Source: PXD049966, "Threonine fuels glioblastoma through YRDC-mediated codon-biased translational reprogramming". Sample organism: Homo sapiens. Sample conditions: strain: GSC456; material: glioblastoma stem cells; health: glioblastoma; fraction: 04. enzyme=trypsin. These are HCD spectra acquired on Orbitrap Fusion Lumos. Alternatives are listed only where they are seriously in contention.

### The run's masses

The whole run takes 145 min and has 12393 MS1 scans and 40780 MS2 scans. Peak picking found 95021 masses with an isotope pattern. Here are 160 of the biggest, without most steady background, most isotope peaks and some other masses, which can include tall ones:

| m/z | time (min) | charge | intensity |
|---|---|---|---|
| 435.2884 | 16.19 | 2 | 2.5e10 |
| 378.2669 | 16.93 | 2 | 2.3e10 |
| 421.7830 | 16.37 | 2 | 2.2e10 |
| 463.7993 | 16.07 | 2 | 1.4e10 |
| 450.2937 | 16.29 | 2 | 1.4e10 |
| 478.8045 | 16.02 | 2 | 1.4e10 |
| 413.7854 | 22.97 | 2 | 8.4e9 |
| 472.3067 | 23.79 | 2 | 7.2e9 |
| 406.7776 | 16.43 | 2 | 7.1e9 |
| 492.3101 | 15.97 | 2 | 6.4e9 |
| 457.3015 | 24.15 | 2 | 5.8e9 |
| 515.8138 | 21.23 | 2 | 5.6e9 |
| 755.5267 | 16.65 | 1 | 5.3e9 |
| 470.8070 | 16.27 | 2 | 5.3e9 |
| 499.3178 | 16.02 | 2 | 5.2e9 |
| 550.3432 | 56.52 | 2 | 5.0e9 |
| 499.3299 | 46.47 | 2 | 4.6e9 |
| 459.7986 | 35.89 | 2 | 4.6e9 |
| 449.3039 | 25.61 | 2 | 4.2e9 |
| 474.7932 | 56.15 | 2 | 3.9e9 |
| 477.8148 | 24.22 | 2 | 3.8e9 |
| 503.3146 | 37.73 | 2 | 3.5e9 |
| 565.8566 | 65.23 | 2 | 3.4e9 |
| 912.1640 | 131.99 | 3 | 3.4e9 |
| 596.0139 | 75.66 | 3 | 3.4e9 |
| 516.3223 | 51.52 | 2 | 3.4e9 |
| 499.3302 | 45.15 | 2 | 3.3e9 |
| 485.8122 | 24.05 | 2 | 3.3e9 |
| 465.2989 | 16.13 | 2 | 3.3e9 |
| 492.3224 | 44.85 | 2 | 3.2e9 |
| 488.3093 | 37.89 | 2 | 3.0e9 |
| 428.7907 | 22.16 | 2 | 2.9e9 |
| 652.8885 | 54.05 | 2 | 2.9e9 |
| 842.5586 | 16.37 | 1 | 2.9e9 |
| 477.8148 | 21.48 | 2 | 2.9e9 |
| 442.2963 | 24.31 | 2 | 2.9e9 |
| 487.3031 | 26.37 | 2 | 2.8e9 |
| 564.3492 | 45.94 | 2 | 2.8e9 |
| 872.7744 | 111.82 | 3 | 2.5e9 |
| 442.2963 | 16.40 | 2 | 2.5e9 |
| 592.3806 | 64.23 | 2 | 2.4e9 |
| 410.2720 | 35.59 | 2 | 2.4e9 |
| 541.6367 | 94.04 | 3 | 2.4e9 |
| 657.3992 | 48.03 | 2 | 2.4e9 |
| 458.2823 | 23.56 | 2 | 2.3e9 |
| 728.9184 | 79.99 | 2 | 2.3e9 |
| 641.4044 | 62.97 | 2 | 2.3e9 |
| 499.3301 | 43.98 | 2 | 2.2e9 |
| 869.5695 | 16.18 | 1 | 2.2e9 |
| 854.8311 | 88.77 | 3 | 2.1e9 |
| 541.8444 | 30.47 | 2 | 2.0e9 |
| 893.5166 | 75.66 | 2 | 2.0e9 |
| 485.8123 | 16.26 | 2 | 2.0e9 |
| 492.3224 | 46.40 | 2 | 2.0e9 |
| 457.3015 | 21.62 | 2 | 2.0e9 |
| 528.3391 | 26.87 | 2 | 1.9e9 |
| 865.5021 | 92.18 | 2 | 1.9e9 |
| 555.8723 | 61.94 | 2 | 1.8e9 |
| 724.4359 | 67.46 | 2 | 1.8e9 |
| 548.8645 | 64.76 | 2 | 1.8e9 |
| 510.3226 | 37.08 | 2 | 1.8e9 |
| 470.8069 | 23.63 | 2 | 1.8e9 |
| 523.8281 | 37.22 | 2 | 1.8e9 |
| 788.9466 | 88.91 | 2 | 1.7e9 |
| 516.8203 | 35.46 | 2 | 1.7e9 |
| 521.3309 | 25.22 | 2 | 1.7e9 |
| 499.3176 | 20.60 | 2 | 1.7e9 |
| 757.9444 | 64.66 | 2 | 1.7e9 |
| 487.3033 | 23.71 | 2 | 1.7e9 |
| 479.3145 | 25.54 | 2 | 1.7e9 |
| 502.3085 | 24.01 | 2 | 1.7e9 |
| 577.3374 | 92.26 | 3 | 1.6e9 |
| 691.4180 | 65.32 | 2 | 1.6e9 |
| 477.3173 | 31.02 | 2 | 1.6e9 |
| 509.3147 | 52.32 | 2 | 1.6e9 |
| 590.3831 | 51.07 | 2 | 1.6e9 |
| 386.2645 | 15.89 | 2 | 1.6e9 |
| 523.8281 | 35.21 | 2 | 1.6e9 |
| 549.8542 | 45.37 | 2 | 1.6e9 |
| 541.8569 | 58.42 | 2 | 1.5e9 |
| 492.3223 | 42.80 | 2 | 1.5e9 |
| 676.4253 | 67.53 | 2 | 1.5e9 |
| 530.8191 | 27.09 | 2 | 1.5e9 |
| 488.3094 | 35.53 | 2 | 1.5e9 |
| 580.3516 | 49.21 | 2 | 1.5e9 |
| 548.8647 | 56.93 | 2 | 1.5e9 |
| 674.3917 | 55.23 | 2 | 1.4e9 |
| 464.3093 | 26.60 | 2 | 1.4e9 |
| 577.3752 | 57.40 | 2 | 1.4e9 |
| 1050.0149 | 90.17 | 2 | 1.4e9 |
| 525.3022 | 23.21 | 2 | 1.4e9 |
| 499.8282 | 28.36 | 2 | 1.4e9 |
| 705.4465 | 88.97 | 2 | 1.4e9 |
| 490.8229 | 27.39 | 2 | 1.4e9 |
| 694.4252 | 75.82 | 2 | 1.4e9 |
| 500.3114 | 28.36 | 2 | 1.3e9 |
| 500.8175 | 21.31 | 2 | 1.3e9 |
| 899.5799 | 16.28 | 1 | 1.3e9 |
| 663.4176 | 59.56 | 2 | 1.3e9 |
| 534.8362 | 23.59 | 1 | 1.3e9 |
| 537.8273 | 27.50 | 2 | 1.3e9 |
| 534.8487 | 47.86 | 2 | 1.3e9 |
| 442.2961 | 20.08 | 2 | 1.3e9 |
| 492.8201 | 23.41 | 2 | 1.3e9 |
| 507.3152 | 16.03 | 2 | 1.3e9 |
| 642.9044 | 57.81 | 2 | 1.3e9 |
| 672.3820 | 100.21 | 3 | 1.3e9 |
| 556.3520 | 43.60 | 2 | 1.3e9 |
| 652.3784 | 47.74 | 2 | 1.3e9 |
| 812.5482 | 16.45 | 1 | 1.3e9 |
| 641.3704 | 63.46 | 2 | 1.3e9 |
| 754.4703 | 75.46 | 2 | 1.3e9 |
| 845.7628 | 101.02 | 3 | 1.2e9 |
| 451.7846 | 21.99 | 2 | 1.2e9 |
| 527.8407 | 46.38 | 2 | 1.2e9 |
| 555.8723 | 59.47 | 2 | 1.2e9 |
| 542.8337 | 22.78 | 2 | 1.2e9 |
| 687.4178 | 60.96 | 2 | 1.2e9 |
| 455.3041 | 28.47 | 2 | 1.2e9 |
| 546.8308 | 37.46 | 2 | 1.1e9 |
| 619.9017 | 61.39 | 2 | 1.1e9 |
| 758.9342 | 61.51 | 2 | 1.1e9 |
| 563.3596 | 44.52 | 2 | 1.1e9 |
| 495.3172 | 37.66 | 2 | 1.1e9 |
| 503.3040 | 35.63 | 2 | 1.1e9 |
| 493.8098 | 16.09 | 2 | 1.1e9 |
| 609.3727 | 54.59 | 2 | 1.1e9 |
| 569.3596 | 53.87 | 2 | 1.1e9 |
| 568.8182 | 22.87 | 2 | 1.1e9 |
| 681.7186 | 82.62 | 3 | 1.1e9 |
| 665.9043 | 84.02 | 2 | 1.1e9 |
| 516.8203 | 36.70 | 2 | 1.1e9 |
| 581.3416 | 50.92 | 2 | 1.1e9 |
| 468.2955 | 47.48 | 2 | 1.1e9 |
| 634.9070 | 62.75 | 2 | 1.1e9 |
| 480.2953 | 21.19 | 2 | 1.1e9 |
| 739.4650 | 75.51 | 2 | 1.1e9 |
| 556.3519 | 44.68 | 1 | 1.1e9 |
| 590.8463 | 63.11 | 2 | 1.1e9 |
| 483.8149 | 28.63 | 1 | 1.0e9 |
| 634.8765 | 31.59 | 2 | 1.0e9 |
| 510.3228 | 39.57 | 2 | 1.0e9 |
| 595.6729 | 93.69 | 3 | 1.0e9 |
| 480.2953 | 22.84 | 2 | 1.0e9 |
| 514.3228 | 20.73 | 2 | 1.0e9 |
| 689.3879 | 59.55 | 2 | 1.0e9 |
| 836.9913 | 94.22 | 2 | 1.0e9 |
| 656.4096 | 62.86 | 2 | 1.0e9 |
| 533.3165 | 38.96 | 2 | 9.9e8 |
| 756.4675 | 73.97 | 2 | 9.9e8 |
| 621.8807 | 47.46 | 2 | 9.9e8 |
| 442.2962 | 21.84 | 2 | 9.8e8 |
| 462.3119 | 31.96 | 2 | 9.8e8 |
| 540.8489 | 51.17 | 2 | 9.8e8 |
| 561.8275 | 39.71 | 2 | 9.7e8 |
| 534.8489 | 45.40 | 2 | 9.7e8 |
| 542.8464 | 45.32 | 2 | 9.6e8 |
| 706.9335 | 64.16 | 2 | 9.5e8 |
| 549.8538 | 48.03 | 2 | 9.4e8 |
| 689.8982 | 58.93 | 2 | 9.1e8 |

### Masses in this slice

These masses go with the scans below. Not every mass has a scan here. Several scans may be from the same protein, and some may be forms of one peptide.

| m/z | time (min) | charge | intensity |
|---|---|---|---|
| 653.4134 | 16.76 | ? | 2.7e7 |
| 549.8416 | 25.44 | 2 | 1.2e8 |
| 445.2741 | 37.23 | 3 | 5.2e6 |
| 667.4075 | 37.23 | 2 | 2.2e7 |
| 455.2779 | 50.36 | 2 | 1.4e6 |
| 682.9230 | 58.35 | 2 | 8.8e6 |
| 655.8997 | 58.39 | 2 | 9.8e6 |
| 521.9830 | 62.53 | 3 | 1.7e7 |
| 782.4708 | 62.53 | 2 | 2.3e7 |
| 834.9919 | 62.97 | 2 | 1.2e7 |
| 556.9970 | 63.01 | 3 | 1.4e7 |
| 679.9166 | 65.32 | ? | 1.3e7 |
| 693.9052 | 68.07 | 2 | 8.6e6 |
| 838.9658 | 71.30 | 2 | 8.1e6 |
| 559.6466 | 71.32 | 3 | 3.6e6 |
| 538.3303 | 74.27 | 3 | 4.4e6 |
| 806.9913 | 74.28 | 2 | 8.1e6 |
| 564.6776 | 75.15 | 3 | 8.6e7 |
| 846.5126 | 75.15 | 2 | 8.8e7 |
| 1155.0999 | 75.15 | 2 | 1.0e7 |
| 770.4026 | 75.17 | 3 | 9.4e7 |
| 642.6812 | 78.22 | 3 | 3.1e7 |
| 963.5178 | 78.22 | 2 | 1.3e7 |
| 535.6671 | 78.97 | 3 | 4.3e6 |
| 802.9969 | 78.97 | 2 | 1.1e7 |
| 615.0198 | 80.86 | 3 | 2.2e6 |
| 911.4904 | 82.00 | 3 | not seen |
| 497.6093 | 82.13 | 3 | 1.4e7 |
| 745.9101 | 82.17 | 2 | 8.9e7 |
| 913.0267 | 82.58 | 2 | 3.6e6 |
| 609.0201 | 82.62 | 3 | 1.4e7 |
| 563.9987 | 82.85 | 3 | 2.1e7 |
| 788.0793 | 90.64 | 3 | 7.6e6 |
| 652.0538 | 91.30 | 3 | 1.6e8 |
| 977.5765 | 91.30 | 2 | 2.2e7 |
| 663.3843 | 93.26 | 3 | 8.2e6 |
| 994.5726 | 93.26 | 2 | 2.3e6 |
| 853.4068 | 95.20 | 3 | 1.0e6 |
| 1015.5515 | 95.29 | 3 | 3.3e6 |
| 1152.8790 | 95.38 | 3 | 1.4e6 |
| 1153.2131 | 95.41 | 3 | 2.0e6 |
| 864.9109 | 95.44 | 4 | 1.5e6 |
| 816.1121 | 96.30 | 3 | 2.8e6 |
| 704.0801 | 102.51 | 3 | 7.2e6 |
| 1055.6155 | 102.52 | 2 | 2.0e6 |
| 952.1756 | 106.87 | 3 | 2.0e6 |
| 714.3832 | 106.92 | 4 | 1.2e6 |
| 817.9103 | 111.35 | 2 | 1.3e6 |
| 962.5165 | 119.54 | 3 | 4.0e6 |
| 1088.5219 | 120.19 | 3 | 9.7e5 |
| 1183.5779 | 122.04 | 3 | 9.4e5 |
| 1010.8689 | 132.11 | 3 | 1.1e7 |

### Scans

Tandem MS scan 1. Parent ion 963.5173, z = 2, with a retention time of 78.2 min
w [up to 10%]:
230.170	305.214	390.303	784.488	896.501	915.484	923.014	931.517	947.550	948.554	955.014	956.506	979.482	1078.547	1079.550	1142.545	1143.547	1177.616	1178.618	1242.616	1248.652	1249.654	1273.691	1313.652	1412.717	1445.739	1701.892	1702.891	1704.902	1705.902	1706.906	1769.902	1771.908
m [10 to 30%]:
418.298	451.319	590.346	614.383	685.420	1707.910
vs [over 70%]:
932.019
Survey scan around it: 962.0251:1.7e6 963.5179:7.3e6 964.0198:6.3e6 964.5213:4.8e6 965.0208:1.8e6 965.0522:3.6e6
First choice: (+304.21)-IGDGM(+15.99)NAYVAYK(+304.21)
Match confidence: confident, 99%
Peak labels: cleaved tag 305.21; a1 390.30; b1 418.30; y1 451.32; b3 590.35; y2 614.38; y3 685.42; y4 784.49; b7-CH4SO 915.48; prec-CH4SO^2+ 931.52; y5 947.55; y5 13C 948.55; b7 979.48; b8-CH4SO 1078.55; b8-CH4SO 13C 1079.55; b8 1142.55; b9-CH4SO 1177.62; b10-CH4SO 1248.65

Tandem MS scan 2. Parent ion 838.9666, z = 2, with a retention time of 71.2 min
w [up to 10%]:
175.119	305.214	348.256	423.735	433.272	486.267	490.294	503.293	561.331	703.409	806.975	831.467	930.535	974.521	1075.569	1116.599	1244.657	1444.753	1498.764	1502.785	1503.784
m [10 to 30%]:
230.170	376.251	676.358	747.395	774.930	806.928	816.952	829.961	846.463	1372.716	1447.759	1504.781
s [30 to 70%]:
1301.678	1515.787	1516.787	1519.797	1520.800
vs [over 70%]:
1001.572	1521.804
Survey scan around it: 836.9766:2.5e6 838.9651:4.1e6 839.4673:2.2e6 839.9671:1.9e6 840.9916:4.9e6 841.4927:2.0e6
First choice: (+304.21)-AGGADAVQTVTGGLR
Match confidence: confident, 99%
Peak labels: y1 175.12; cleaved tag 305.21; a1 348.26; b1 376.25; b2 433.27; y5-NH3 486.27; b3 490.29; y5 503.29; b4 561.33; b5 676.36; y7 703.41; b6 747.40; prec-H2O^2+ 829.96; y8 831.47; b7 846.46; y9 930.54; b8 974.52; y10 1001.57; b9 1075.57; y11 1116.60; y13 1244.66; y14 1301.68

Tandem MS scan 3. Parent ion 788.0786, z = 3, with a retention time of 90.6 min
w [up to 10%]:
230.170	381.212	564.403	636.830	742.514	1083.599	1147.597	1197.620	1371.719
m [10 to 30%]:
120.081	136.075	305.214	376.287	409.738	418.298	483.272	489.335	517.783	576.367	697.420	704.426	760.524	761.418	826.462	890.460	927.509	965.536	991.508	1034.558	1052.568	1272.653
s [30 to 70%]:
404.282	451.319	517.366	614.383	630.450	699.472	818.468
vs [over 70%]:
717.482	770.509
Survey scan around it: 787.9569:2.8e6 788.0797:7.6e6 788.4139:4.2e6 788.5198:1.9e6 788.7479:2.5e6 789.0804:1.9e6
First choice: (+304.21)-LASQNFSYGVTEM(+15.99)YK(+304.21)
Match confidence: confident, 99%
Peak labels: imm(F) 120.08; imm(Y) 136.08; cleaved tag 305.21; y3^2+ 381.21; b1 418.30; y1 451.32; b2 489.34; b3 576.37; y2 614.38; y3-CH4SO 697.42; b4 704.43; y3 761.42; b5 818.47; y4-CH4SO 826.46; y4 890.46; y5-CH4SO 927.51; b6 965.54; y5 991.51; b7-H2O 1034.56; b7 1052.57; y7-CH4SO 1083.60; y7 1147.60; b8-H2O 1197.62; b9 1272.65; b10 1371.72

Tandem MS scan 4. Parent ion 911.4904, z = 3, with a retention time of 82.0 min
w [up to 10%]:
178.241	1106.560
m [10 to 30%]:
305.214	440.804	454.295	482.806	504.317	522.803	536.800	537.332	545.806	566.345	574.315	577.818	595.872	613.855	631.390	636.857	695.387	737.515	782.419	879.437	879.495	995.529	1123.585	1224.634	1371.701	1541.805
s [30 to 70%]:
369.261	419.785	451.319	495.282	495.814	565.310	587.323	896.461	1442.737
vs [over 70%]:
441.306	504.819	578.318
First choice: (+304.21)-K(+304.21)TC(+47.98)TTVAFTQVNSEDK(+304.21)
Match confidence: probable, 90%
Peak labels: cleaved tag 305.21; b1^2+ 369.26; b2^2+ 419.79; y1 451.32; b3^2+ 495.28; b4-H2O^2+ 536.80; b4^2+ 545.81; y2 566.35; b5-H2O^2+ 587.32; b6-H2O^2+ 636.86; y3 695.39; b1 737.52; y4 782.42; y5-NH3 879.44; y5 896.46; y6 995.53; y7-NH3 1106.56; y7 1123.59; y8 1224.63; y9 1371.70; y10 1442.74; y11 1541.81

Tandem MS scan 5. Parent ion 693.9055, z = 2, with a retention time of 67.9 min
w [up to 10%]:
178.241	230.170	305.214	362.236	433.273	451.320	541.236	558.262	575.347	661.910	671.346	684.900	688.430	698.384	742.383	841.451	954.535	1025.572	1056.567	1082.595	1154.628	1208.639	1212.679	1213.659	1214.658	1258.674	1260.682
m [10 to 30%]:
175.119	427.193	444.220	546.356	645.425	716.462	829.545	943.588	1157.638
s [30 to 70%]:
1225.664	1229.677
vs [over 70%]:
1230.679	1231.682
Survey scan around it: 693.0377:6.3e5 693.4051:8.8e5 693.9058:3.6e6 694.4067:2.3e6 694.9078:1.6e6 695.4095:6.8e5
First choice: (+304.21)-GALVAINPGDR
Match confidence: confident, 99%
Peak labels: y1 175.12; cleaved tag 305.21; b1 362.24; y4-NH3 427.19; b2 433.27; y4 444.22; y5-NH3 541.24; b3 546.36; y5 558.26; b4 645.43; y6 671.35; prec-H2O^2+ 684.90; b5 716.46; y7 742.38; b6 829.55; y8 841.45; b7 943.59; y9 954.54; y10 1025.57; b10 1212.68

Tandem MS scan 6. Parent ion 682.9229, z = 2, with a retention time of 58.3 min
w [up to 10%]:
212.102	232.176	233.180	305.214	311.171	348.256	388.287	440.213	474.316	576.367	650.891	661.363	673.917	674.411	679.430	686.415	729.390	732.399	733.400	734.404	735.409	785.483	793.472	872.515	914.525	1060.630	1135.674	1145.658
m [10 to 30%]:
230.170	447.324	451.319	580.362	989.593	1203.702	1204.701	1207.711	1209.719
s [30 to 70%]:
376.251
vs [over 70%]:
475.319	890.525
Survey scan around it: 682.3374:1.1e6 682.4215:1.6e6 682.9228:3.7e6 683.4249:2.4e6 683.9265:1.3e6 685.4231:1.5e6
First choice: (+304.21)-AVPNVEK(+304.21)
Match confidence: confident, 99%
Peak labels: PN internal 212.10; cleaved tag 305.21; VPN internal 311.17; a1 348.26; b1 376.25; PNVE internal 440.21; a2 447.32; y1 451.32; b2 475.32; y2 580.36; prec-H2O^2+ 673.92; prec-NH3^2+ 674.41; y3 679.43; b4 686.42; b5 785.48; y4 793.47; y5-H2O 872.52; y5 890.53; b6 914.53; y6 989.59

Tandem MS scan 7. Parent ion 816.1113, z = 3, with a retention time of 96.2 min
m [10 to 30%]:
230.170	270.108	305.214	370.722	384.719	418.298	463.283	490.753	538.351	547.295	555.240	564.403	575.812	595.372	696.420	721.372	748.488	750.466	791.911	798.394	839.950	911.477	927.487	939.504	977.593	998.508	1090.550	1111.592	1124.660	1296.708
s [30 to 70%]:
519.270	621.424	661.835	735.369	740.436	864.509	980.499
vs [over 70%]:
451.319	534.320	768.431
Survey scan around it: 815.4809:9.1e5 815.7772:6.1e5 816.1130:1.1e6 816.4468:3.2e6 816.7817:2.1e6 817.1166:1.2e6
First choice: (+304.21)-SAAPHPGDIGDFINEGLK(+304.21)
Match confidence: confident, 99%
Peak labels: PGD internal 270.11; cleaved tag 305.21; b5^2+ 384.72; y1 451.32; b2 463.28; b8^2+ 519.27; b3 534.32; PGDIGD internal 555.24; y2 564.40; b9^2+ 575.81; y3 621.42; b11^2+ 661.84; b12^2+ 735.37; a5 740.44; y4 750.47; b5 768.43; b13^2+ 791.91; y13^2+ 839.95; y5 864.51; y6 977.59; b17^2+ 998.51; y7 1124.66; y9 1296.71
Likely interfering peptide: (+304.21)-QSYDISIVAQVDQTGSK(+304.21) (3+, m/z 816.45): y2 538.35; y3 595.37; y4 696.42; b4 798.39; b5 911.48; y6 939.50; b7 1111.59

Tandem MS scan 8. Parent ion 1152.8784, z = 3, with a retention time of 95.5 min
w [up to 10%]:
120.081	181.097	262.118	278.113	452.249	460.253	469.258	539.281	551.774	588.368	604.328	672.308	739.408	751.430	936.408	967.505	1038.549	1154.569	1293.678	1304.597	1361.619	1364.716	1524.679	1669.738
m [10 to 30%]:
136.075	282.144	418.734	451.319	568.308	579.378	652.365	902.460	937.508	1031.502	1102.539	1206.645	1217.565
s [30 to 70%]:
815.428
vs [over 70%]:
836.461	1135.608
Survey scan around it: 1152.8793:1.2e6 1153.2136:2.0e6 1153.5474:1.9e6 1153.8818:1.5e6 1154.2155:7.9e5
First choice: (+304.21)-M(+15.99)SLYSEADSGYGSYGGFASAPTTPC(+57.02)QK(+304.21)
Match confidence: confident, 99%
Peak labels: imm(F) 120.08; imm(Y) 136.08; GGF internal 262.12; GYG internal 278.11; y4^2+ 418.73; y1 451.32; b1 452.25; y5-H2O^2+ 460.25; y5^2+ 469.26; b2 539.28; y7^2+ 568.31; y2 579.38; b3-CH4SO 588.37; b3 652.37; y3 739.41; b4-CH4SO 751.43; b4 815.43; y4 836.46; b5 902.46; y5 937.51; b6-CH4SO 967.51; b6 1031.50; y6 1038.55; b7 1102.54; y7 1135.61; y8 1206.65; b8 1217.57; y9 1293.68; b9 1304.60; b10 1361.62; y10 1364.72; b11 1524.68

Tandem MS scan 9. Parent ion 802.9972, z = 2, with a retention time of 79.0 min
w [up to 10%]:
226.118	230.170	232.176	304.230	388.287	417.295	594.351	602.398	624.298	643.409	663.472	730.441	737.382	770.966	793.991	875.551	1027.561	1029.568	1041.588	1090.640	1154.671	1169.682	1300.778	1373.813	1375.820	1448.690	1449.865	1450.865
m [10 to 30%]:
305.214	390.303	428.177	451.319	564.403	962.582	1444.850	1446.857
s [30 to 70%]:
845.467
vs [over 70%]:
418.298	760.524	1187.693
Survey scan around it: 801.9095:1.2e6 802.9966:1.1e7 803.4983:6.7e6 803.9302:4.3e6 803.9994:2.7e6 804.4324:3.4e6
First choice: (+304.21)-LPQSDPVLK(+304.21)
Match confidence: confident, 99%
Peak labels: PQ internal 226.12; cleaved tag 305.21; a1 390.30; b1 418.30; PQSD internal 428.18; y1 451.32; y2 564.40; y8^2+ 594.35; PQSDPV internal 624.30; b3 643.41; y3 663.47; b4 730.44; y4 760.52; prec-H2O^2+ 793.99; b5 845.47; y5 875.55; y6 962.58; b7 1041.59; y7 1090.64; b8 1154.67; y8-H2O 1169.68; y8 1187.69

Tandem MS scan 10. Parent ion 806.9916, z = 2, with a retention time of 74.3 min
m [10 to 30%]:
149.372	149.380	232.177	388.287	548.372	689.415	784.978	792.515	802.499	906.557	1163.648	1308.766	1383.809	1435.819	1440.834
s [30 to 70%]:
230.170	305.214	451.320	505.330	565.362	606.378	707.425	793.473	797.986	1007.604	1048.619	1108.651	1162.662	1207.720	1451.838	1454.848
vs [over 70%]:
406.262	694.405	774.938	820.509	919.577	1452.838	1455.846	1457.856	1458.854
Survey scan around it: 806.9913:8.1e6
First choice: (+304.21)-TVTTLVENK(+304.21)
Match confidence: confident, 99%
Peak labels: cleaved tag 305.21; b1 406.26; y1 451.32; b2 505.33; y2 565.36; b3 606.38; b4-H2O 689.42; y3 694.41; b4 707.43; a5 792.52; y4 793.47; prec-H2O^2+ 797.99; b5-H2O 802.50; b5 820.51; y5 906.56; b6 919.58; y6 1007.60; b7 1048.62; y7 1108.65; b8 1162.66; y8 1207.72

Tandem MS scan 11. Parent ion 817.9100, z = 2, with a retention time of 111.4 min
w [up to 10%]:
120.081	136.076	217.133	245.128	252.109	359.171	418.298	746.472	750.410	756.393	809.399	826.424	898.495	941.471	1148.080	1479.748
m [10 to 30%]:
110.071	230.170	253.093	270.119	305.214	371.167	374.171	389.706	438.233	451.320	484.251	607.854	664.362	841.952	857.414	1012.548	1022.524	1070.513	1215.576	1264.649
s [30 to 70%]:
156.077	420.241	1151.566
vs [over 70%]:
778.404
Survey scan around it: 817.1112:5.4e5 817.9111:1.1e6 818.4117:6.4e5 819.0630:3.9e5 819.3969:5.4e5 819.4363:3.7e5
First choice: (+304.21)-DPFNPFELTNH
Match confidence: confident, 99%
Peak labels: imm(H) 110.07; imm(F) 120.08; y1 156.08; PF-CO internal 217.13; PF internal 245.13; y2-H2O 252.11; y2-NH3 253.09; y2 270.12; cleaved tag 305.21; PFN internal 359.17; y3 371.17; PFE internal 374.17; b1 420.24; y4 484.25; b3 664.36; a4 750.41; b4 778.40; prec-NH3^2+ 809.40; y7 857.41; b6 1022.52; b7 1151.57; y10 1215.58; b8 1264.65; b10 1479.75

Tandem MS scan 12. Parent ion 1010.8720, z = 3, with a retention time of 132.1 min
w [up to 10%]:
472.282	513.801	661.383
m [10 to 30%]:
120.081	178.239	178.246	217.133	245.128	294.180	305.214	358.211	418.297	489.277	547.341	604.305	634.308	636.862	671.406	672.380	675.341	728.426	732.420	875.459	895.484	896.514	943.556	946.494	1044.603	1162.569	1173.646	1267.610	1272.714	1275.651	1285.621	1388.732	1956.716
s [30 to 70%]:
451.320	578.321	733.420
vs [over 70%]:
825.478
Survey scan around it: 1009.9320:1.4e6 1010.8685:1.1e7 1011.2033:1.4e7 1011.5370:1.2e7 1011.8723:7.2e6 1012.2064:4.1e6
First choice: (+304.21)-LEWPLTEVAEGVFETEAPGGYK(+304.21)
Match confidence: confident, 99%
Peak labels: imm(F) 120.08; cleaved tag 305.21; b1 418.30; y1 451.32; b2 547.34; y3 671.41; y4 728.43; b3 733.42; y5 825.48; y6 896.51; b5 943.56; b6 1044.60; b7 1173.65; b8 1272.71

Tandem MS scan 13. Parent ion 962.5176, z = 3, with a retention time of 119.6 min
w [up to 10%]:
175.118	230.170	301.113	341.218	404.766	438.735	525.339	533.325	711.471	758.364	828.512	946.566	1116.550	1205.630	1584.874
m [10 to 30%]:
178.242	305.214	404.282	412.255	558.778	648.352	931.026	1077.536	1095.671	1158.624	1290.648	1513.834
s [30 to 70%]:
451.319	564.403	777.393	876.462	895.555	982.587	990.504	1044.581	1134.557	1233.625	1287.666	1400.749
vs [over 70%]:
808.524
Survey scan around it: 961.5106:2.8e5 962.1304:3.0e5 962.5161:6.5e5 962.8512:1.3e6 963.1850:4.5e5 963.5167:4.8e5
First choice: (+304.21)-VEDEVNSGVGQDGSLLSSPFLK(+304.21)
Match confidence: confident, 99%
Peak labels: GQD internal 301.11; cleaved tag 305.21; b1 404.28; y4^2+ 404.77; y1 451.32; b2 533.33; y2 564.40; b3 648.35; y3 711.47; b4 777.39; y4 808.52; b5 876.46; y5 895.56; y6 982.59; b6 990.50; b7 1077.54; y7 1095.67; b8-H2O 1116.55; b8 1134.56; a9 1205.63; b9 1233.63; b10 1290.65

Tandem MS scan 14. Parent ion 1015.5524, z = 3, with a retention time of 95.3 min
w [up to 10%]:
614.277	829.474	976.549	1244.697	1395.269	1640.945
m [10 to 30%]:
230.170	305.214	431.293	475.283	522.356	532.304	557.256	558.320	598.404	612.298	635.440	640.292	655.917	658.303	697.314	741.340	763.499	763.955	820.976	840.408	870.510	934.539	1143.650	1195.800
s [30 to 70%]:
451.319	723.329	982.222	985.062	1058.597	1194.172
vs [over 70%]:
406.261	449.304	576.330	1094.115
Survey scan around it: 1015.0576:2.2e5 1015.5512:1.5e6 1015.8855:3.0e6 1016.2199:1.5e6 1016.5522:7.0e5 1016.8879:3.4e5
First choice: (+304.21)-TC(+47.98)TTVAFTQVNSEDK(+304.21)GALAK(+304.21)
Match confidence: probable, 90%
Peak labels: cleaved tag 305.21; b1 406.26; y1 451.32; y2 522.36; b2 557.26; y6^2+ 598.40; y3 635.44; b3-H2O 640.29; y7^2+ 655.92; b3 658.30; b4-H2O 741.34; y5 763.50; y9^2+ 763.96; y10^2+ 820.98; b5-H2O 840.41; y11^2+ 870.51; y12^2+ 934.54; y13-NH3^2+ 976.55; y13^2+ 985.06; y14^2+ 1058.60; y15^2+ 1094.12; y16^2+ 1143.65; y17^2+ 1194.17; y6 1195.80; y18^2+ 1244.70; y10 1640.95

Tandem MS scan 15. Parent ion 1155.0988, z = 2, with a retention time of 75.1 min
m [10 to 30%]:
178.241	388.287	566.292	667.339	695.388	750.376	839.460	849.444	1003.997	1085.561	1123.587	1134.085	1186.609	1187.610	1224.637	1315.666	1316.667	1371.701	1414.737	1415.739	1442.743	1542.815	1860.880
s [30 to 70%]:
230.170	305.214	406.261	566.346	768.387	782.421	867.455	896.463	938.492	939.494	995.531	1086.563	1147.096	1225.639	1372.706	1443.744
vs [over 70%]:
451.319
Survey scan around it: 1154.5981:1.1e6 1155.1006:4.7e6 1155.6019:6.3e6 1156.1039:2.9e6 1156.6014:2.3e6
Relative to scan 4, this peptide measures about 423.27 Da lighter. The peaks in common include scan 4's y3, y4, y5, y6, y7, y8, y9 and y10.
First choice: (+304.21)-TC(+57.02)TTVAFTQVNSEDK(+304.21)
Match confidence: confident, 99%
Peak labels: cleaved tag 305.21; b1 406.26; y1 451.32; b2 566.29; y2 566.35; b3 667.34; y3 695.39; b4-H2O 750.38; b4 768.39; y4 782.42; a5 839.46; b5-H2O 849.44; b5 867.46; y5 896.46; b6 938.49; b6 13C 939.49; y6 995.53; b7 1085.56; y7 1123.59; b8 1186.61; b8 13C 1187.61; y8 1224.64; y8 13C 1225.64; y9 1371.70; y10 1442.74; y10 13C 1443.74

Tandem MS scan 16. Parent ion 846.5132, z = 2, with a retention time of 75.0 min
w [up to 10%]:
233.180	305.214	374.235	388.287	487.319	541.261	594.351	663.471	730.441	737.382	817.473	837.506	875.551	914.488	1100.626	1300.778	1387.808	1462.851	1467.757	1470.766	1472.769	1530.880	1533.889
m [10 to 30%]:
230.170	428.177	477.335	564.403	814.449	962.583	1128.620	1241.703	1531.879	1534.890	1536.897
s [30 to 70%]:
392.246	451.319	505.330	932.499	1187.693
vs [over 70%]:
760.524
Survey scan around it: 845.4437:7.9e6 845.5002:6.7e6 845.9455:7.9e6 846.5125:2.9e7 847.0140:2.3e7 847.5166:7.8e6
Against scan 9, the neutral mass is about 87.03 Da heavier. The peaks in common include scan 9's y1, y2, y3, y4, y5, y6, y8 and y8^2+. Shifted by that mass: scan 9's b1 to 505.33 (b2 here), b3 to 730.44 (b4 here), b4 to 817.47 (b5 here), b5 to 932.50 (b6 here), b7 to 1128.62 (b8 here).
First choice: (+304.21)-SLPQSDPVLK(+304.21)
Match confidence: confident, 99%
Peak labels: cleaved tag 305.21; b1 392.25; PQSD internal 428.18; y1 451.32; a2 477.34; b2-H2O 487.32; b2 505.33; y2 564.40; y8^2+ 594.35; y3 663.47; b4 730.44; y4 760.52; b5 817.47; prec-H2O^2+ 837.51; y5 875.55; b6-H2O 914.49; b6 932.50; y6 962.58; a8 1100.63; b8 1128.62; y8 1187.69; b9 1241.70; y9 1300.78

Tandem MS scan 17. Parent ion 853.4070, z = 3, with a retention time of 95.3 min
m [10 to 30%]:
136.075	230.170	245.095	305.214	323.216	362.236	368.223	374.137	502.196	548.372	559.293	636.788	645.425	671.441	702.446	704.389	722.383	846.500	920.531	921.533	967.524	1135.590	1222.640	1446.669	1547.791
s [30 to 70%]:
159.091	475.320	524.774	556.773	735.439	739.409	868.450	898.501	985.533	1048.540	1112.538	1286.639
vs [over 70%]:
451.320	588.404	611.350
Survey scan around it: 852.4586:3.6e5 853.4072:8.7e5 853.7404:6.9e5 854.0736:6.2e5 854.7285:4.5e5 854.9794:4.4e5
First choice: (+304.21)-GLIM(+15.99)YSWDC(+57.02)PM(+15.99)EQC(+57.02)K(+304.21)
Match confidence: confident, 99%
Peak labels: imm(Y) 136.08; imm(W) 159.09; PM(+15.99) internal 245.10; cleaved tag 305.21; b1 362.24; PM(+15.99)E internal 374.14; y1 451.32; b2 475.32; PM(+15.99)EQ internal 502.20; y6-CH4SO^2+ 524.77; y6^2+ 556.77; b3 588.40; y2 611.35; y7^2+ 636.79; b4-CH4SO 671.44; y3-NH3 722.38; b4 735.44; y3 739.41; y4 868.45; b5 898.50; b6-CH4SO 921.53; b6-H2O 967.52; b6 985.53; y6-CH4SO 1048.54; y6 1112.54; b8-CH4SO 1222.64; b8 1286.64; b9 1446.67

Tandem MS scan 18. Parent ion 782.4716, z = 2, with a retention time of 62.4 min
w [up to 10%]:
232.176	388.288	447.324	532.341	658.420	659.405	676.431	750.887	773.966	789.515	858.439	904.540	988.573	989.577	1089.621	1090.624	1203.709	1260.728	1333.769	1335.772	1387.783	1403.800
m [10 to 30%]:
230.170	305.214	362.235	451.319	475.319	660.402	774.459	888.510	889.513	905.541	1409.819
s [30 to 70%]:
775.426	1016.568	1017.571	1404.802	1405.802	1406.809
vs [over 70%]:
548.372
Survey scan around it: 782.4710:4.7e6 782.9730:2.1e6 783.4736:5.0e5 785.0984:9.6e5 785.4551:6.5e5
First choice: (+304.21)-GIGQDIQPK(+304.21)
Match confidence: confident, 99%
Peak labels: cleaved tag 305.21; b1 362.24; a2 447.32; y1 451.32; b2 475.32; b3 532.34; y2 548.37; y3-H2O 658.42; y3-NH3 659.41; b4 660.40; y3 676.43; b5 775.43; y4 789.52; b6 888.51; y5 904.54; a7 988.57; b7 1016.57; y7 1089.62

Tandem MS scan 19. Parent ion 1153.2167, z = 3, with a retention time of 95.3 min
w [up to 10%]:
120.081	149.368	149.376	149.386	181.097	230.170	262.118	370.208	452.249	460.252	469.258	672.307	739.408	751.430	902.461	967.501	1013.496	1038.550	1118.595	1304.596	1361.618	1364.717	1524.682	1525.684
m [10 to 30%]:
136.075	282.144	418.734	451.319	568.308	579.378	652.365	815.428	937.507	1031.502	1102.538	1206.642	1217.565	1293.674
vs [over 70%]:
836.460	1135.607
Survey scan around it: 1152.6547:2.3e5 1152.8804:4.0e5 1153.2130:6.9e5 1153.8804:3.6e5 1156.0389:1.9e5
First choice: (+304.21)-M(+15.99)SLYSEADSGYGSYGGFASAPTTPC(+57.02)QK(+304.21) isolated at M+1
Match confidence: confident, 99%
Peak labels: imm(F) 120.08; imm(Y) 136.08; GGF internal 262.12; y3^2+ 370.21; y4^2+ 418.73; y1 451.32; b1 452.25; y5-H2O^2+ 460.25; y5^2+ 469.26; y7^2+ 568.31; y2 579.38; b3 652.37; y3 739.41; b4-CH4SO 751.43; b4 815.43; y4 836.46; b5 902.46; y5 937.51; b6-CH4SO 967.50; b6-H2O 1013.50; b6 1031.50; y6 1038.55; b7 1102.54; y7 1135.61; y8 1206.64; b8 1217.57; y9 1293.67; b9 1304.60; b10 1361.62; y10 1364.72; b11 1524.68; b11 13C 1525.68

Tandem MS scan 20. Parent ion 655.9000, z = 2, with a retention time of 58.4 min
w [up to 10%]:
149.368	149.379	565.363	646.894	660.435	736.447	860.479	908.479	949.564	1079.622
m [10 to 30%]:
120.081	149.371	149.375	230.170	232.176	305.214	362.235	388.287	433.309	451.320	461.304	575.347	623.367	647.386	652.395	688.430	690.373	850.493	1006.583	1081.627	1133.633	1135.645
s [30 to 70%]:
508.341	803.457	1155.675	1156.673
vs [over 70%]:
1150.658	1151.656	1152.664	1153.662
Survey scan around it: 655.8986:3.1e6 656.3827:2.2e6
First choice: (+304.21)-GVNLDGK(+304.21)
Match confidence: confident, 99%
Peak labels: cleaved tag 305.21; b1 362.24; a2 433.31; y1 451.32; b2 461.30; y2 508.34; b3 575.35; y3 623.37; prec-H2O^2+ 646.89; prec-NH3^2+ 647.39; a4 660.44; b4 688.43; y4 736.45; b5 803.46; y5 850.49; b6 860.48; y6 949.56

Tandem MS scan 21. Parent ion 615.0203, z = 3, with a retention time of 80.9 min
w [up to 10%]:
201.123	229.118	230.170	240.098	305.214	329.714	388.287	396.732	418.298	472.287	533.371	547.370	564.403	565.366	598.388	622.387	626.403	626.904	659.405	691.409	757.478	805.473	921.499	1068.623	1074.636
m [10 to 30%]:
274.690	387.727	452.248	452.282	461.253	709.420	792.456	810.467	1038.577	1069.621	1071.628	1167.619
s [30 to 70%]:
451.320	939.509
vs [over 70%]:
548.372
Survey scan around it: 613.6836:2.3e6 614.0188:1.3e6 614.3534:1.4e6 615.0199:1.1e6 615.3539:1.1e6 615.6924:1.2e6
First choice: (+304.21)-FLGSTEVEQPK(+304.21)
Match confidence: confident, 99%
Peak labels: EV-CO internal 201.12; EV internal 229.12; y2^2+ 274.69; cleaved tag 305.21; y1 451.32; b1 452.28; y2 548.37; b2 565.37; b3 622.39; y3-NH3 659.41; b4-H2O 691.41; b4 709.42; b5-H2O 792.46; y4 805.47; b5 810.47; b6-H2O 921.50; b6 939.51; b7 1038.58; b8 1167.62

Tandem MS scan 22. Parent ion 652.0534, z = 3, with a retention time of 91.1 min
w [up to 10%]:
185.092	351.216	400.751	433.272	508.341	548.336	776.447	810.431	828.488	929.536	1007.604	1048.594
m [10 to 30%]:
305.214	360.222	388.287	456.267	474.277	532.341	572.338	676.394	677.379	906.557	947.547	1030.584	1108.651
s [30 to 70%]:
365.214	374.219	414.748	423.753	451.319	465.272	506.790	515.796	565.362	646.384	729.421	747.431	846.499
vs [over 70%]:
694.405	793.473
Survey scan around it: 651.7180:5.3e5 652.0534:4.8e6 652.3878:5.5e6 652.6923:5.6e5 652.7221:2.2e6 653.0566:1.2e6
Compared with scan 10, this peptide measures about 341.17 Da heavier. Recurring here: that scan's y1, y2, y3, y4, y5, y6 and y7. Moved by the same mass: scan 10's b1 to 747.43 (b5 here), b2 to 846.50 (b6 here), b3 to 947.55 (b7 here), b4 to 1048.59 (b8 here).
First choice: (+304.21)-AGVNTVTTLVENK(+304.21)
Match confidence: confident, 99%
Peak labels: cleaved tag 305.21; b2 433.27; y1 451.32; b3 532.34; y2-NH3 548.34; y2 565.36; b4 646.38; y3-H2O 676.39; y3-NH3 677.38; y3 694.41; b5-H2O 729.42; b5 747.43; y4-NH3 776.45; y4 793.47; b6-H2O 828.49; b6 846.50; y5 906.56; b7-H2O 929.54; b7 947.55; y6 1007.60; b8-H2O 1030.58; b8 1048.59; y7 1108.65

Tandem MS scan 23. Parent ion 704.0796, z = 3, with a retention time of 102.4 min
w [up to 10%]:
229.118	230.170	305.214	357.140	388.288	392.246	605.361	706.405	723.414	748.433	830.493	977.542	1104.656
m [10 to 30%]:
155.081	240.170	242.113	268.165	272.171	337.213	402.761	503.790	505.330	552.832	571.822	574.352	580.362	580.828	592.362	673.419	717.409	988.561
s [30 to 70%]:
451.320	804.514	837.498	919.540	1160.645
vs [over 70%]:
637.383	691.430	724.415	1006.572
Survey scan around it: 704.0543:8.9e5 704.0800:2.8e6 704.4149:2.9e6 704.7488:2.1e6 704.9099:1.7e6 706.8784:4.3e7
First choice: (+304.21)-SISVIDSPGILSGEK(+304.21)
Match confidence: confident, 99%
Peak labels: PG internal 155.08; ID internal 229.12; SPG internal 242.11; PGI internal 268.17; cleaved tag 305.21; DSPG internal 357.14; b1 392.25; y1 451.32; b2 505.33; y8^2+ 552.83; b3-H2O 574.35; y2 580.36; b3 592.36; y3 637.38; b4-H2O 673.42; b4 691.43; y4-H2O 706.41; y4 724.42; b5 804.51; y5 837.50; b6 919.54; b7-H2O 988.56; b7 1006.57; y8 1104.66; b9 1160.65

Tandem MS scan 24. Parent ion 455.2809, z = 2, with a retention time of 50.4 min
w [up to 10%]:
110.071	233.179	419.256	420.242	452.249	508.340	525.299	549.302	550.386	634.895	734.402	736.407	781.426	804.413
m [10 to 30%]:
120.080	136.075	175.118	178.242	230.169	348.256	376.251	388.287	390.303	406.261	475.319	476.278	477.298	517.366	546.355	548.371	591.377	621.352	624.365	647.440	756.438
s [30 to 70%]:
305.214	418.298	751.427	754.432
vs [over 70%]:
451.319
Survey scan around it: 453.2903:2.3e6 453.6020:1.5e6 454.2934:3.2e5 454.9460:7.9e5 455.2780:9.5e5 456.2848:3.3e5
First choice: not identified

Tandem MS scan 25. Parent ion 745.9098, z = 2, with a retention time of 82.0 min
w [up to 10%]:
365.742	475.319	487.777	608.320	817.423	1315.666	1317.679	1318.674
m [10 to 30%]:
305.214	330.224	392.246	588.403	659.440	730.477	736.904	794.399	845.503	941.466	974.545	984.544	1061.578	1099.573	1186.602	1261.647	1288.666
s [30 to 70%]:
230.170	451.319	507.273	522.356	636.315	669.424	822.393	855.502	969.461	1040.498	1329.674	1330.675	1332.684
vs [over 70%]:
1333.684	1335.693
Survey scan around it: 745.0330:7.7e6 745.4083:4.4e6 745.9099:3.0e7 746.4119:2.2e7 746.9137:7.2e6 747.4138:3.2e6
First choice: (+304.21)-SDEWFAK(+304.21)
Match confidence: confident, 99%
Peak labels: cleaved tag 305.21; b1 392.25; y1 451.32; b2 507.27; y2 522.36; a3 608.32; b3 636.32; y3 669.42; prec-H2O^2+ 736.90; a4 794.40; b4 822.39; y4 855.50; a5 941.47; b5 969.46; y5 984.54; b6 1040.50; y6 1099.57

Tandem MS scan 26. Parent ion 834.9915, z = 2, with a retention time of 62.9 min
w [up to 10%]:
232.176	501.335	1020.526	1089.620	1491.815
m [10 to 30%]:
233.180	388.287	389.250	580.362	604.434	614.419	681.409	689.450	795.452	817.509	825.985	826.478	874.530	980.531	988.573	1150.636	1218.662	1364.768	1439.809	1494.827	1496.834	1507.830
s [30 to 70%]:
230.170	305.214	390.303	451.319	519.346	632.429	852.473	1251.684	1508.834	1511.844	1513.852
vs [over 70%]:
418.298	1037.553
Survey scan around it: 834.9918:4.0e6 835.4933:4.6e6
First choice: (+304.21)-ITIGQGNTEK(+304.21)
Match confidence: confident, 99%
Peak labels: cleaved tag 305.21; a1 390.30; b1 418.30; y1 451.32; b2-H2O 501.34; b2 519.35; y2 580.36; a3 604.43; b3-H2O 614.42; b3 632.43; y3 681.41; b4 689.45; y4 795.45; b5 817.51; prec-H2O^2+ 825.99; prec-NH3^2+ 826.48; y5 852.47; b6 874.53; y6 980.53; b7 988.57; y7-NH3 1020.53; y7 1037.55; b8 1089.62; y8 1150.64; b9 1218.66; y9 1251.68

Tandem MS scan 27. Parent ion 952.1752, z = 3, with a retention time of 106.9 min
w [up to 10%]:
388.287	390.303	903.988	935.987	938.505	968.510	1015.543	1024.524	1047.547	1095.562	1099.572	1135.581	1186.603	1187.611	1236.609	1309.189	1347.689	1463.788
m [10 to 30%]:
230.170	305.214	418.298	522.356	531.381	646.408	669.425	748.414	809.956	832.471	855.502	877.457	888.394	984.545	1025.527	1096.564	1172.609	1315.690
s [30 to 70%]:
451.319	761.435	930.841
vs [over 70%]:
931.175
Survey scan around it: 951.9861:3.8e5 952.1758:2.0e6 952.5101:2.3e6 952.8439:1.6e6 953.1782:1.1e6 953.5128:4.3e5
Compared with scan 25, this peptide measures about 1363.70 Da heavier. Recurring here: that scan's y1, y2, y3, y4, y5 and y6.
First choice: (+304.21)-LLDDAM(+15.99)AADK(+304.21)SDEWFAK(+304.21)
Match confidence: confident, 99%
Peak labels: cleaved tag 305.21; a1 390.30; b1 418.30; y1 451.32; y2 522.36; b2 531.38; b3 646.41; y3 669.43; b4 761.44; y8^2+ 809.96; b5 832.47; y4 855.50; prec-CH4SO^3+ 930.84; prec-CH4SO^3+ 13C 931.18; b12^2+ 935.99; y11^2+ 938.51; y5 984.55; y13-CH4SO^2+ 1015.54; y13^2+ 1047.55; y6 1099.57; b9-CH4SO 1172.61; y7 1186.60; y7 13C 1187.61; b9 1236.61

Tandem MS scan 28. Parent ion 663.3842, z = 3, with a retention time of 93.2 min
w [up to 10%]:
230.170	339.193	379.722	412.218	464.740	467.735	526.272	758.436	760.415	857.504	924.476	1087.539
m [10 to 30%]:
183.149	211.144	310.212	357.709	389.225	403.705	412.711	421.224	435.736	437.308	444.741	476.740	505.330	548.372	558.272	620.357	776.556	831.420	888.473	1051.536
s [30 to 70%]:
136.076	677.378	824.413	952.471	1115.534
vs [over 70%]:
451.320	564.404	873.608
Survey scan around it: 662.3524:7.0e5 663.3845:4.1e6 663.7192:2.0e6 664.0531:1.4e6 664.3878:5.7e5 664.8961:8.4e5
First choice: (+304.21)-SIDGM(+15.99)QYPIVIK(+304.21)
Match confidence: confident, 99%
Peak labels: imm(Y) 136.08; PI-CO internal 183.15; PI internal 211.14; PIV internal 310.21; y5^2+ 437.31; y1 451.32; b2 505.33; y2 564.40; b3 620.36; b4 677.38; b5-CH4SO 760.42; y4 776.56; b5 824.41; y5 873.61; b6-CH4SO 888.47; a6 924.48; b6 952.47; b7-CH4SO 1051.54; a7 1087.54; b7 1115.53

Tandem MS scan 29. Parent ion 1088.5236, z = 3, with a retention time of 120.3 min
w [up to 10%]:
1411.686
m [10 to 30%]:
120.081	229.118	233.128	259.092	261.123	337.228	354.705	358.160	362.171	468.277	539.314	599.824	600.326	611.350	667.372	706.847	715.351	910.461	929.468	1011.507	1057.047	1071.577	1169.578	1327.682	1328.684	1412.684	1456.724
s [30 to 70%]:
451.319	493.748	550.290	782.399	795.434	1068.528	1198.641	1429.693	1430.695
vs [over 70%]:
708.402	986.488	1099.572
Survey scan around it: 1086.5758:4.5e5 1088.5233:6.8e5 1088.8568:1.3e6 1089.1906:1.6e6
First choice: (+304.21)-YAQDFGLVEEAC(+57.02)FPYTGTDSPC(+57.02)K(+304.21)
Match confidence: confident, 99%
Peak labels: imm(F) 120.08; VE internal 229.12; PY-CO internal 233.13; EE internal 259.09; PY internal 261.12; y3^2+ 354.71; VEE internal 358.16; PYT internal 362.17; y1 451.32; b1 468.28; b2 539.31; y2 611.35; b3 667.37; y3 708.40; y10^2+ 715.35; b4 782.40; y4 795.43; y5 910.46; b5 929.47; b6 986.49; y6 1011.51; y7 1068.53; a7 1071.58; b7 1099.57; y8 1169.58; b8 1198.64; b9 1327.68; b9 13C 1328.68; y10-H2O 1411.69; y10-H2O 13C 1412.68; y10 1429.69; y10 13C 1430.70; b10 1456.72

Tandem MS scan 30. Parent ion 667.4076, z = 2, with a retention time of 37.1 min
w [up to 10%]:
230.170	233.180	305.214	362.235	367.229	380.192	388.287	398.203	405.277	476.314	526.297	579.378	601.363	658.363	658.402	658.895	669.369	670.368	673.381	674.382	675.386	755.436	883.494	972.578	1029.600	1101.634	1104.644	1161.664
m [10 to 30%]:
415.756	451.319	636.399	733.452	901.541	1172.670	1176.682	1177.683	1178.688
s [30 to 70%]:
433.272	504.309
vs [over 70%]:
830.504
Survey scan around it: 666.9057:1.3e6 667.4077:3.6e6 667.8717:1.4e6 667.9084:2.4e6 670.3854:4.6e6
First choice: (+304.21)-GAAPPGQK(+304.21)
Match confidence: confident, 99%
Peak labels: cleaved tag 305.21; b1 362.24; y4^2+ 367.23; PPGQ internal 380.19; a2 405.28; y5^2+ 415.76; b2 433.27; y1 451.32; a3 476.31; b3 504.31; y2 579.38; b4 601.36; y3 636.40; prec-H2O^2+ 658.40; prec-NH3^2+ 658.90; y4 733.45; b6 755.44; y5 830.50; b7 883.49; y6 901.54; y7 972.58

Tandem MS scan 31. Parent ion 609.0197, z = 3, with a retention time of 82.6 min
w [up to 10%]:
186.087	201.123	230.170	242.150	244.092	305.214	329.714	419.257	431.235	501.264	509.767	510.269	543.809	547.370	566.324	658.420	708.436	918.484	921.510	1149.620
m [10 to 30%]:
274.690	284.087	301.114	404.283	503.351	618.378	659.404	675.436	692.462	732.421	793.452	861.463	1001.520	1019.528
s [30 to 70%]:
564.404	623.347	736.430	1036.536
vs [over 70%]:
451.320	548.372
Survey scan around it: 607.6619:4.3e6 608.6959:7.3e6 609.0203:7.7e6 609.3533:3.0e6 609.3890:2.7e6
Compared with scan 18, the neutral mass is about 261.11 Da heavier. Recurring here: that scan's y1 and y2. Shifted by that mass: scan 18's b1 to 623.35 (b3 here), b2 to 736.43 (b4 here), b3 to 793.45 (b5 here), b4 to 921.51 (b6 here), b5 to 1036.54 (b7 here).
First choice: (+304.21)-NFGIGQDIQPK(+304.21)
Match confidence: confident, 99%
Peak labels: GQ internal 186.09; IQ internal 242.15; QD internal 244.09; y2^2+ 274.69; GQD internal 301.11; cleaved tag 305.21; b1 419.26; y1 451.32; y2 548.37; b2 566.32; b3 623.35; y3-H2O 658.42; y3-NH3 659.40; a4 708.44; b4 736.43; b5 793.45; b6 921.51; b7 1036.54; b8 1149.62

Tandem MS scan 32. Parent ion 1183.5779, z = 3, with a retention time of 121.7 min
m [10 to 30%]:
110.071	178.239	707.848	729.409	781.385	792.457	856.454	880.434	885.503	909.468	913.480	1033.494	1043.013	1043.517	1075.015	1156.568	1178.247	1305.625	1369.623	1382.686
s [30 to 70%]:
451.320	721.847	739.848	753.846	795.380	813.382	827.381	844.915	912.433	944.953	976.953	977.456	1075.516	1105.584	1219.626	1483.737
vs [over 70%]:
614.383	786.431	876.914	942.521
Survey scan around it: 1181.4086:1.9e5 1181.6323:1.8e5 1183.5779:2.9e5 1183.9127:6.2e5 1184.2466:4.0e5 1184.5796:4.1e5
First choice: (+304.21)-TM(+15.99)VGFGPEDDHFVAELTYNYGVGDYK(+304.21)
Match confidence: confident, 99%
Peak labels: imm(H) 110.07; y1 451.32; y2 614.38; y3 729.41; b11^2+ 753.85; y4 786.43; b5-CH4SO 792.46; b12^2+ 827.38; b5 856.45; b13^2+ 876.91; y5 885.50; b14^2+ 912.43; b6 913.48; y6 942.52; b15^2+ 976.95; b15^2+ 13C 977.46; b16^2+ 1033.49; b17-H2O^2+ 1075.02; b17-H2O^2+ 13C 1075.52; y7 1105.58; y8 1219.63; b10-CH4SO 1305.63; b10 1369.62; y9 1382.69; y10 1483.74

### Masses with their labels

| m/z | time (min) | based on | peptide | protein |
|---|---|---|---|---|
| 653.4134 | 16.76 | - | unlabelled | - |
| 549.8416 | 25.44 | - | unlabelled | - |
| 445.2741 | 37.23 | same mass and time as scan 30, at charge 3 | (+304.21)-GAAPPGQK(+304.21) | MAPT |
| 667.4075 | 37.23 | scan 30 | (+304.21)-GAAPPGQK(+304.21) | MAPT |
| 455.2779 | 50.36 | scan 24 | unlabelled | - |
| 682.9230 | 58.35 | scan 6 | (+304.21)-AVPNVEK(+304.21) | SLC35A4 |
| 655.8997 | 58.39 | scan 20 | (+304.21)-GVNLDGK(+304.21) | MTHFD1L |
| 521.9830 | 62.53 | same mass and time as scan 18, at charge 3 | (+304.21)-GIGQDIQPK(+304.21) | RPL7A |
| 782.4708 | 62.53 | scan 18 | (+304.21)-GIGQDIQPK(+304.21) | RPL7A |
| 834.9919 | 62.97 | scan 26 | (+304.21)-ITIGQGNTEK(+304.21) | MTHFD1L |
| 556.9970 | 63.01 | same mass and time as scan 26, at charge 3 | (+304.21)-ITIGQGNTEK(+304.21) | MTHFD1L |
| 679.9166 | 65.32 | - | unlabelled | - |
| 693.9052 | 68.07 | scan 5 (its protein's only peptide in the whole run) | (+304.21)-GALVAINPGDR | TPMT (rests on one peptide) |
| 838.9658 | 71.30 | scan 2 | (+304.21)-AGGADAVQTVTGGLR | EHD4 |
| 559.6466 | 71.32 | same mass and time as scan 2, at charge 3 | (+304.21)-AGGADAVQTVTGGLR | EHD4 |
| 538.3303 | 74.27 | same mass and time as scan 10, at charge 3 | (+304.21)-TVTTLVENK(+304.21) | RPL7A |
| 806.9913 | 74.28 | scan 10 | (+304.21)-TVTTLVENK(+304.21) | RPL7A |
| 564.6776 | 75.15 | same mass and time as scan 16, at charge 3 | (+304.21)-SLPQSDPVLK(+304.21) | GLOD4 |
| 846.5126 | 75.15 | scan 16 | (+304.21)-SLPQSDPVLK(+304.21) | GLOD4 |
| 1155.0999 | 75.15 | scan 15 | (+304.21)-TC(+57.02)TTVAFTQVNSEDK(+304.21) | RPL7A |
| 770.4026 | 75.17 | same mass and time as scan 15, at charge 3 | (+304.21)-TC(+57.02)TTVAFTQVNSEDK(+304.21) | RPL7A |
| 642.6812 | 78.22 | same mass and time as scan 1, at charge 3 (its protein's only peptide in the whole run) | (+304.21)-IGDGM(+15.99)NAYVAYK(+304.21) | SNX1 (rests on one peptide) |
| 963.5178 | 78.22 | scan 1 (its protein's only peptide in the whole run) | (+304.21)-IGDGM(+15.99)NAYVAYK(+304.21) | SNX1 (rests on one peptide) |
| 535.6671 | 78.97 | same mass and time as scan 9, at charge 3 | (+304.21)-LPQSDPVLK(+304.21) | GLOD4 |
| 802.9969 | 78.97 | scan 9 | (+304.21)-LPQSDPVLK(+304.21) | GLOD4 |
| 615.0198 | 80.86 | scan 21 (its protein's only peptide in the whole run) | (+304.21)-FLGSTEVEQPK(+304.21) | GULP1 (rests on one peptide) |
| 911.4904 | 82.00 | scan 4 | (+304.21)-K(+304.21)TC(+47.98)TTVAFTQVNSEDK(+304.21) | RPL7A |
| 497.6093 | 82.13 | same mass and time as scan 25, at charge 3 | (+304.21)-SDEWFAK(+304.21) | GLOD4 |
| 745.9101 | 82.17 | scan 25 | (+304.21)-SDEWFAK(+304.21) | GLOD4 |
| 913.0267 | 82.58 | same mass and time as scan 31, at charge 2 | (+304.21)-NFGIGQDIQPK(+304.21) | RPL7A |
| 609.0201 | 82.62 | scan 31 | (+304.21)-NFGIGQDIQPK(+304.21) | RPL7A |
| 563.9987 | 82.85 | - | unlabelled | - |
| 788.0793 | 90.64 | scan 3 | (+304.21)-LASQNFSYGVTEM(+15.99)YK(+304.21) | L2HGDH |
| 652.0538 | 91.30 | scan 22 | (+304.21)-AGVNTVTTLVENK(+304.21) | RPL7A |
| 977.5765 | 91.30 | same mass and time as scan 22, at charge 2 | (+304.21)-AGVNTVTTLVENK(+304.21) | RPL7A |
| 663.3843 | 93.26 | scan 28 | (+304.21)-SIDGM(+15.99)QYPIVIK(+304.21) | L2HGDH |
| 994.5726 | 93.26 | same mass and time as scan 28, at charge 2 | (+304.21)-SIDGM(+15.99)QYPIVIK(+304.21) | L2HGDH |
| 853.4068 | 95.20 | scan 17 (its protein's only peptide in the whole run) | (+304.21)-GLIM(+15.99)YSWDC(+57.02)PM(+15.99)EQC(+57.02)K(+304.21) | CD58 (rests on one peptide) |
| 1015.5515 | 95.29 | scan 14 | (+304.21)-TC(+47.98)TTVAFTQVNSEDK(+304.21)GALAK(+304.21) | RPL7A |
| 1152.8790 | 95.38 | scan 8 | (+304.21)-M(+15.99)SLYSEADSGYGSYGGFASAPTTPC(+57.02)QK(+304.21) | TRIM9 |
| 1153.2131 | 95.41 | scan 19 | (+304.21)-M(+15.99)SLYSEADSGYGSYGGFASAPTTPC(+57.02)QK(+304.21) isolated at M+1 | TRIM9 |
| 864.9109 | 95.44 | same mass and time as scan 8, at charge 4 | (+304.21)-M(+15.99)SLYSEADSGYGSYGGFASAPTTPC(+57.02)QK(+304.21) | TRIM9 |
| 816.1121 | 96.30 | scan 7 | (+304.21)-SAAPHPGDIGDFINEGLK(+304.21) | CDH2 |
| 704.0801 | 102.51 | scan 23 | (+304.21)-SISVIDSPGILSGEK(+304.21) | EHD4 |
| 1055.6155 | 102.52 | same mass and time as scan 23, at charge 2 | (+304.21)-SISVIDSPGILSGEK(+304.21) | EHD4 |
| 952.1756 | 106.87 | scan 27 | (+304.21)-LLDDAM(+15.99)AADK(+304.21)SDEWFAK(+304.21) | GLOD4 |
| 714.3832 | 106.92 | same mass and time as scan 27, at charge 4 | (+304.21)-LLDDAM(+15.99)AADK(+304.21)SDEWFAK(+304.21) | GLOD4 |
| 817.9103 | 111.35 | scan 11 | (+304.21)-DPFNPFELTNH | CTSC |
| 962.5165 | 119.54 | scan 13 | (+304.21)-VEDEVNSGVGQDGSLLSSPFLK(+304.21) | SLC35A4 |
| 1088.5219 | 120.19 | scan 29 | (+304.21)-YAQDFGLVEEAC(+57.02)FPYTGTDSPC(+57.02)K(+304.21) | CTSC |
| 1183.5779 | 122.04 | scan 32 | (+304.21)-TM(+15.99)VGFGPEDDHFVAELTYNYGVGDYK(+304.21) | GLOD4 |
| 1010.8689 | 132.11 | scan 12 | (+304.21)-LEWPLTEVAEGVFETEAPGGYK(+304.21) | GLOD4 |

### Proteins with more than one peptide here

- Scans 2 and 23: 2 peptides of EH domain-containing protein 4 (EHD4, Q9H223). These scans cover residues 15-29 and 151-165 of its 541 residues.
- Scans 3 and 28: 2 peptides of L-2-hydroxyglutarate dehydrogenase, mitochondrial (L2HGDH, Q9H9P8). These scans cover residues 232-243 and 360-374 of its 463 residues.
- Scans 4, 10, 14, 15, 18, 22 and 31: 7 peptides of Large ribosomal subunit protein eL8 (RPL7A, P62424). These scans cover residues 38-48, 138-150 and 197-217 of its 266 residues.
- Scans 6 and 13: 2 peptides of SLC35A4 upstream open reading frame protein (SLC35A4, L0R6Q1). These scans cover residues 28-49 and 83-89 of its 103 residues.
- Scans 9, 12, 16, 25, 27 and 32: 6 peptides of Glyoxalase domain-containing protein 4 (GLOD4, Q9HC38). These scans cover residues 71-96, 118-139, 146-155 and 289-305 of its 313 residues.
- Scans 11 and 29: 2 peptides of Dipeptidyl peptidase 1 (CTSC, P53634). These scans cover residues 310-332 and 395-405 of its 463 residues.
- Scans 20 and 26: 2 peptides of Monofunctional C1-tetrahydrofolate synthase, mitochondrial (MTHFD1L, Q6UB35). These scans cover residues 215-221 and 587-596 of its 978 residues.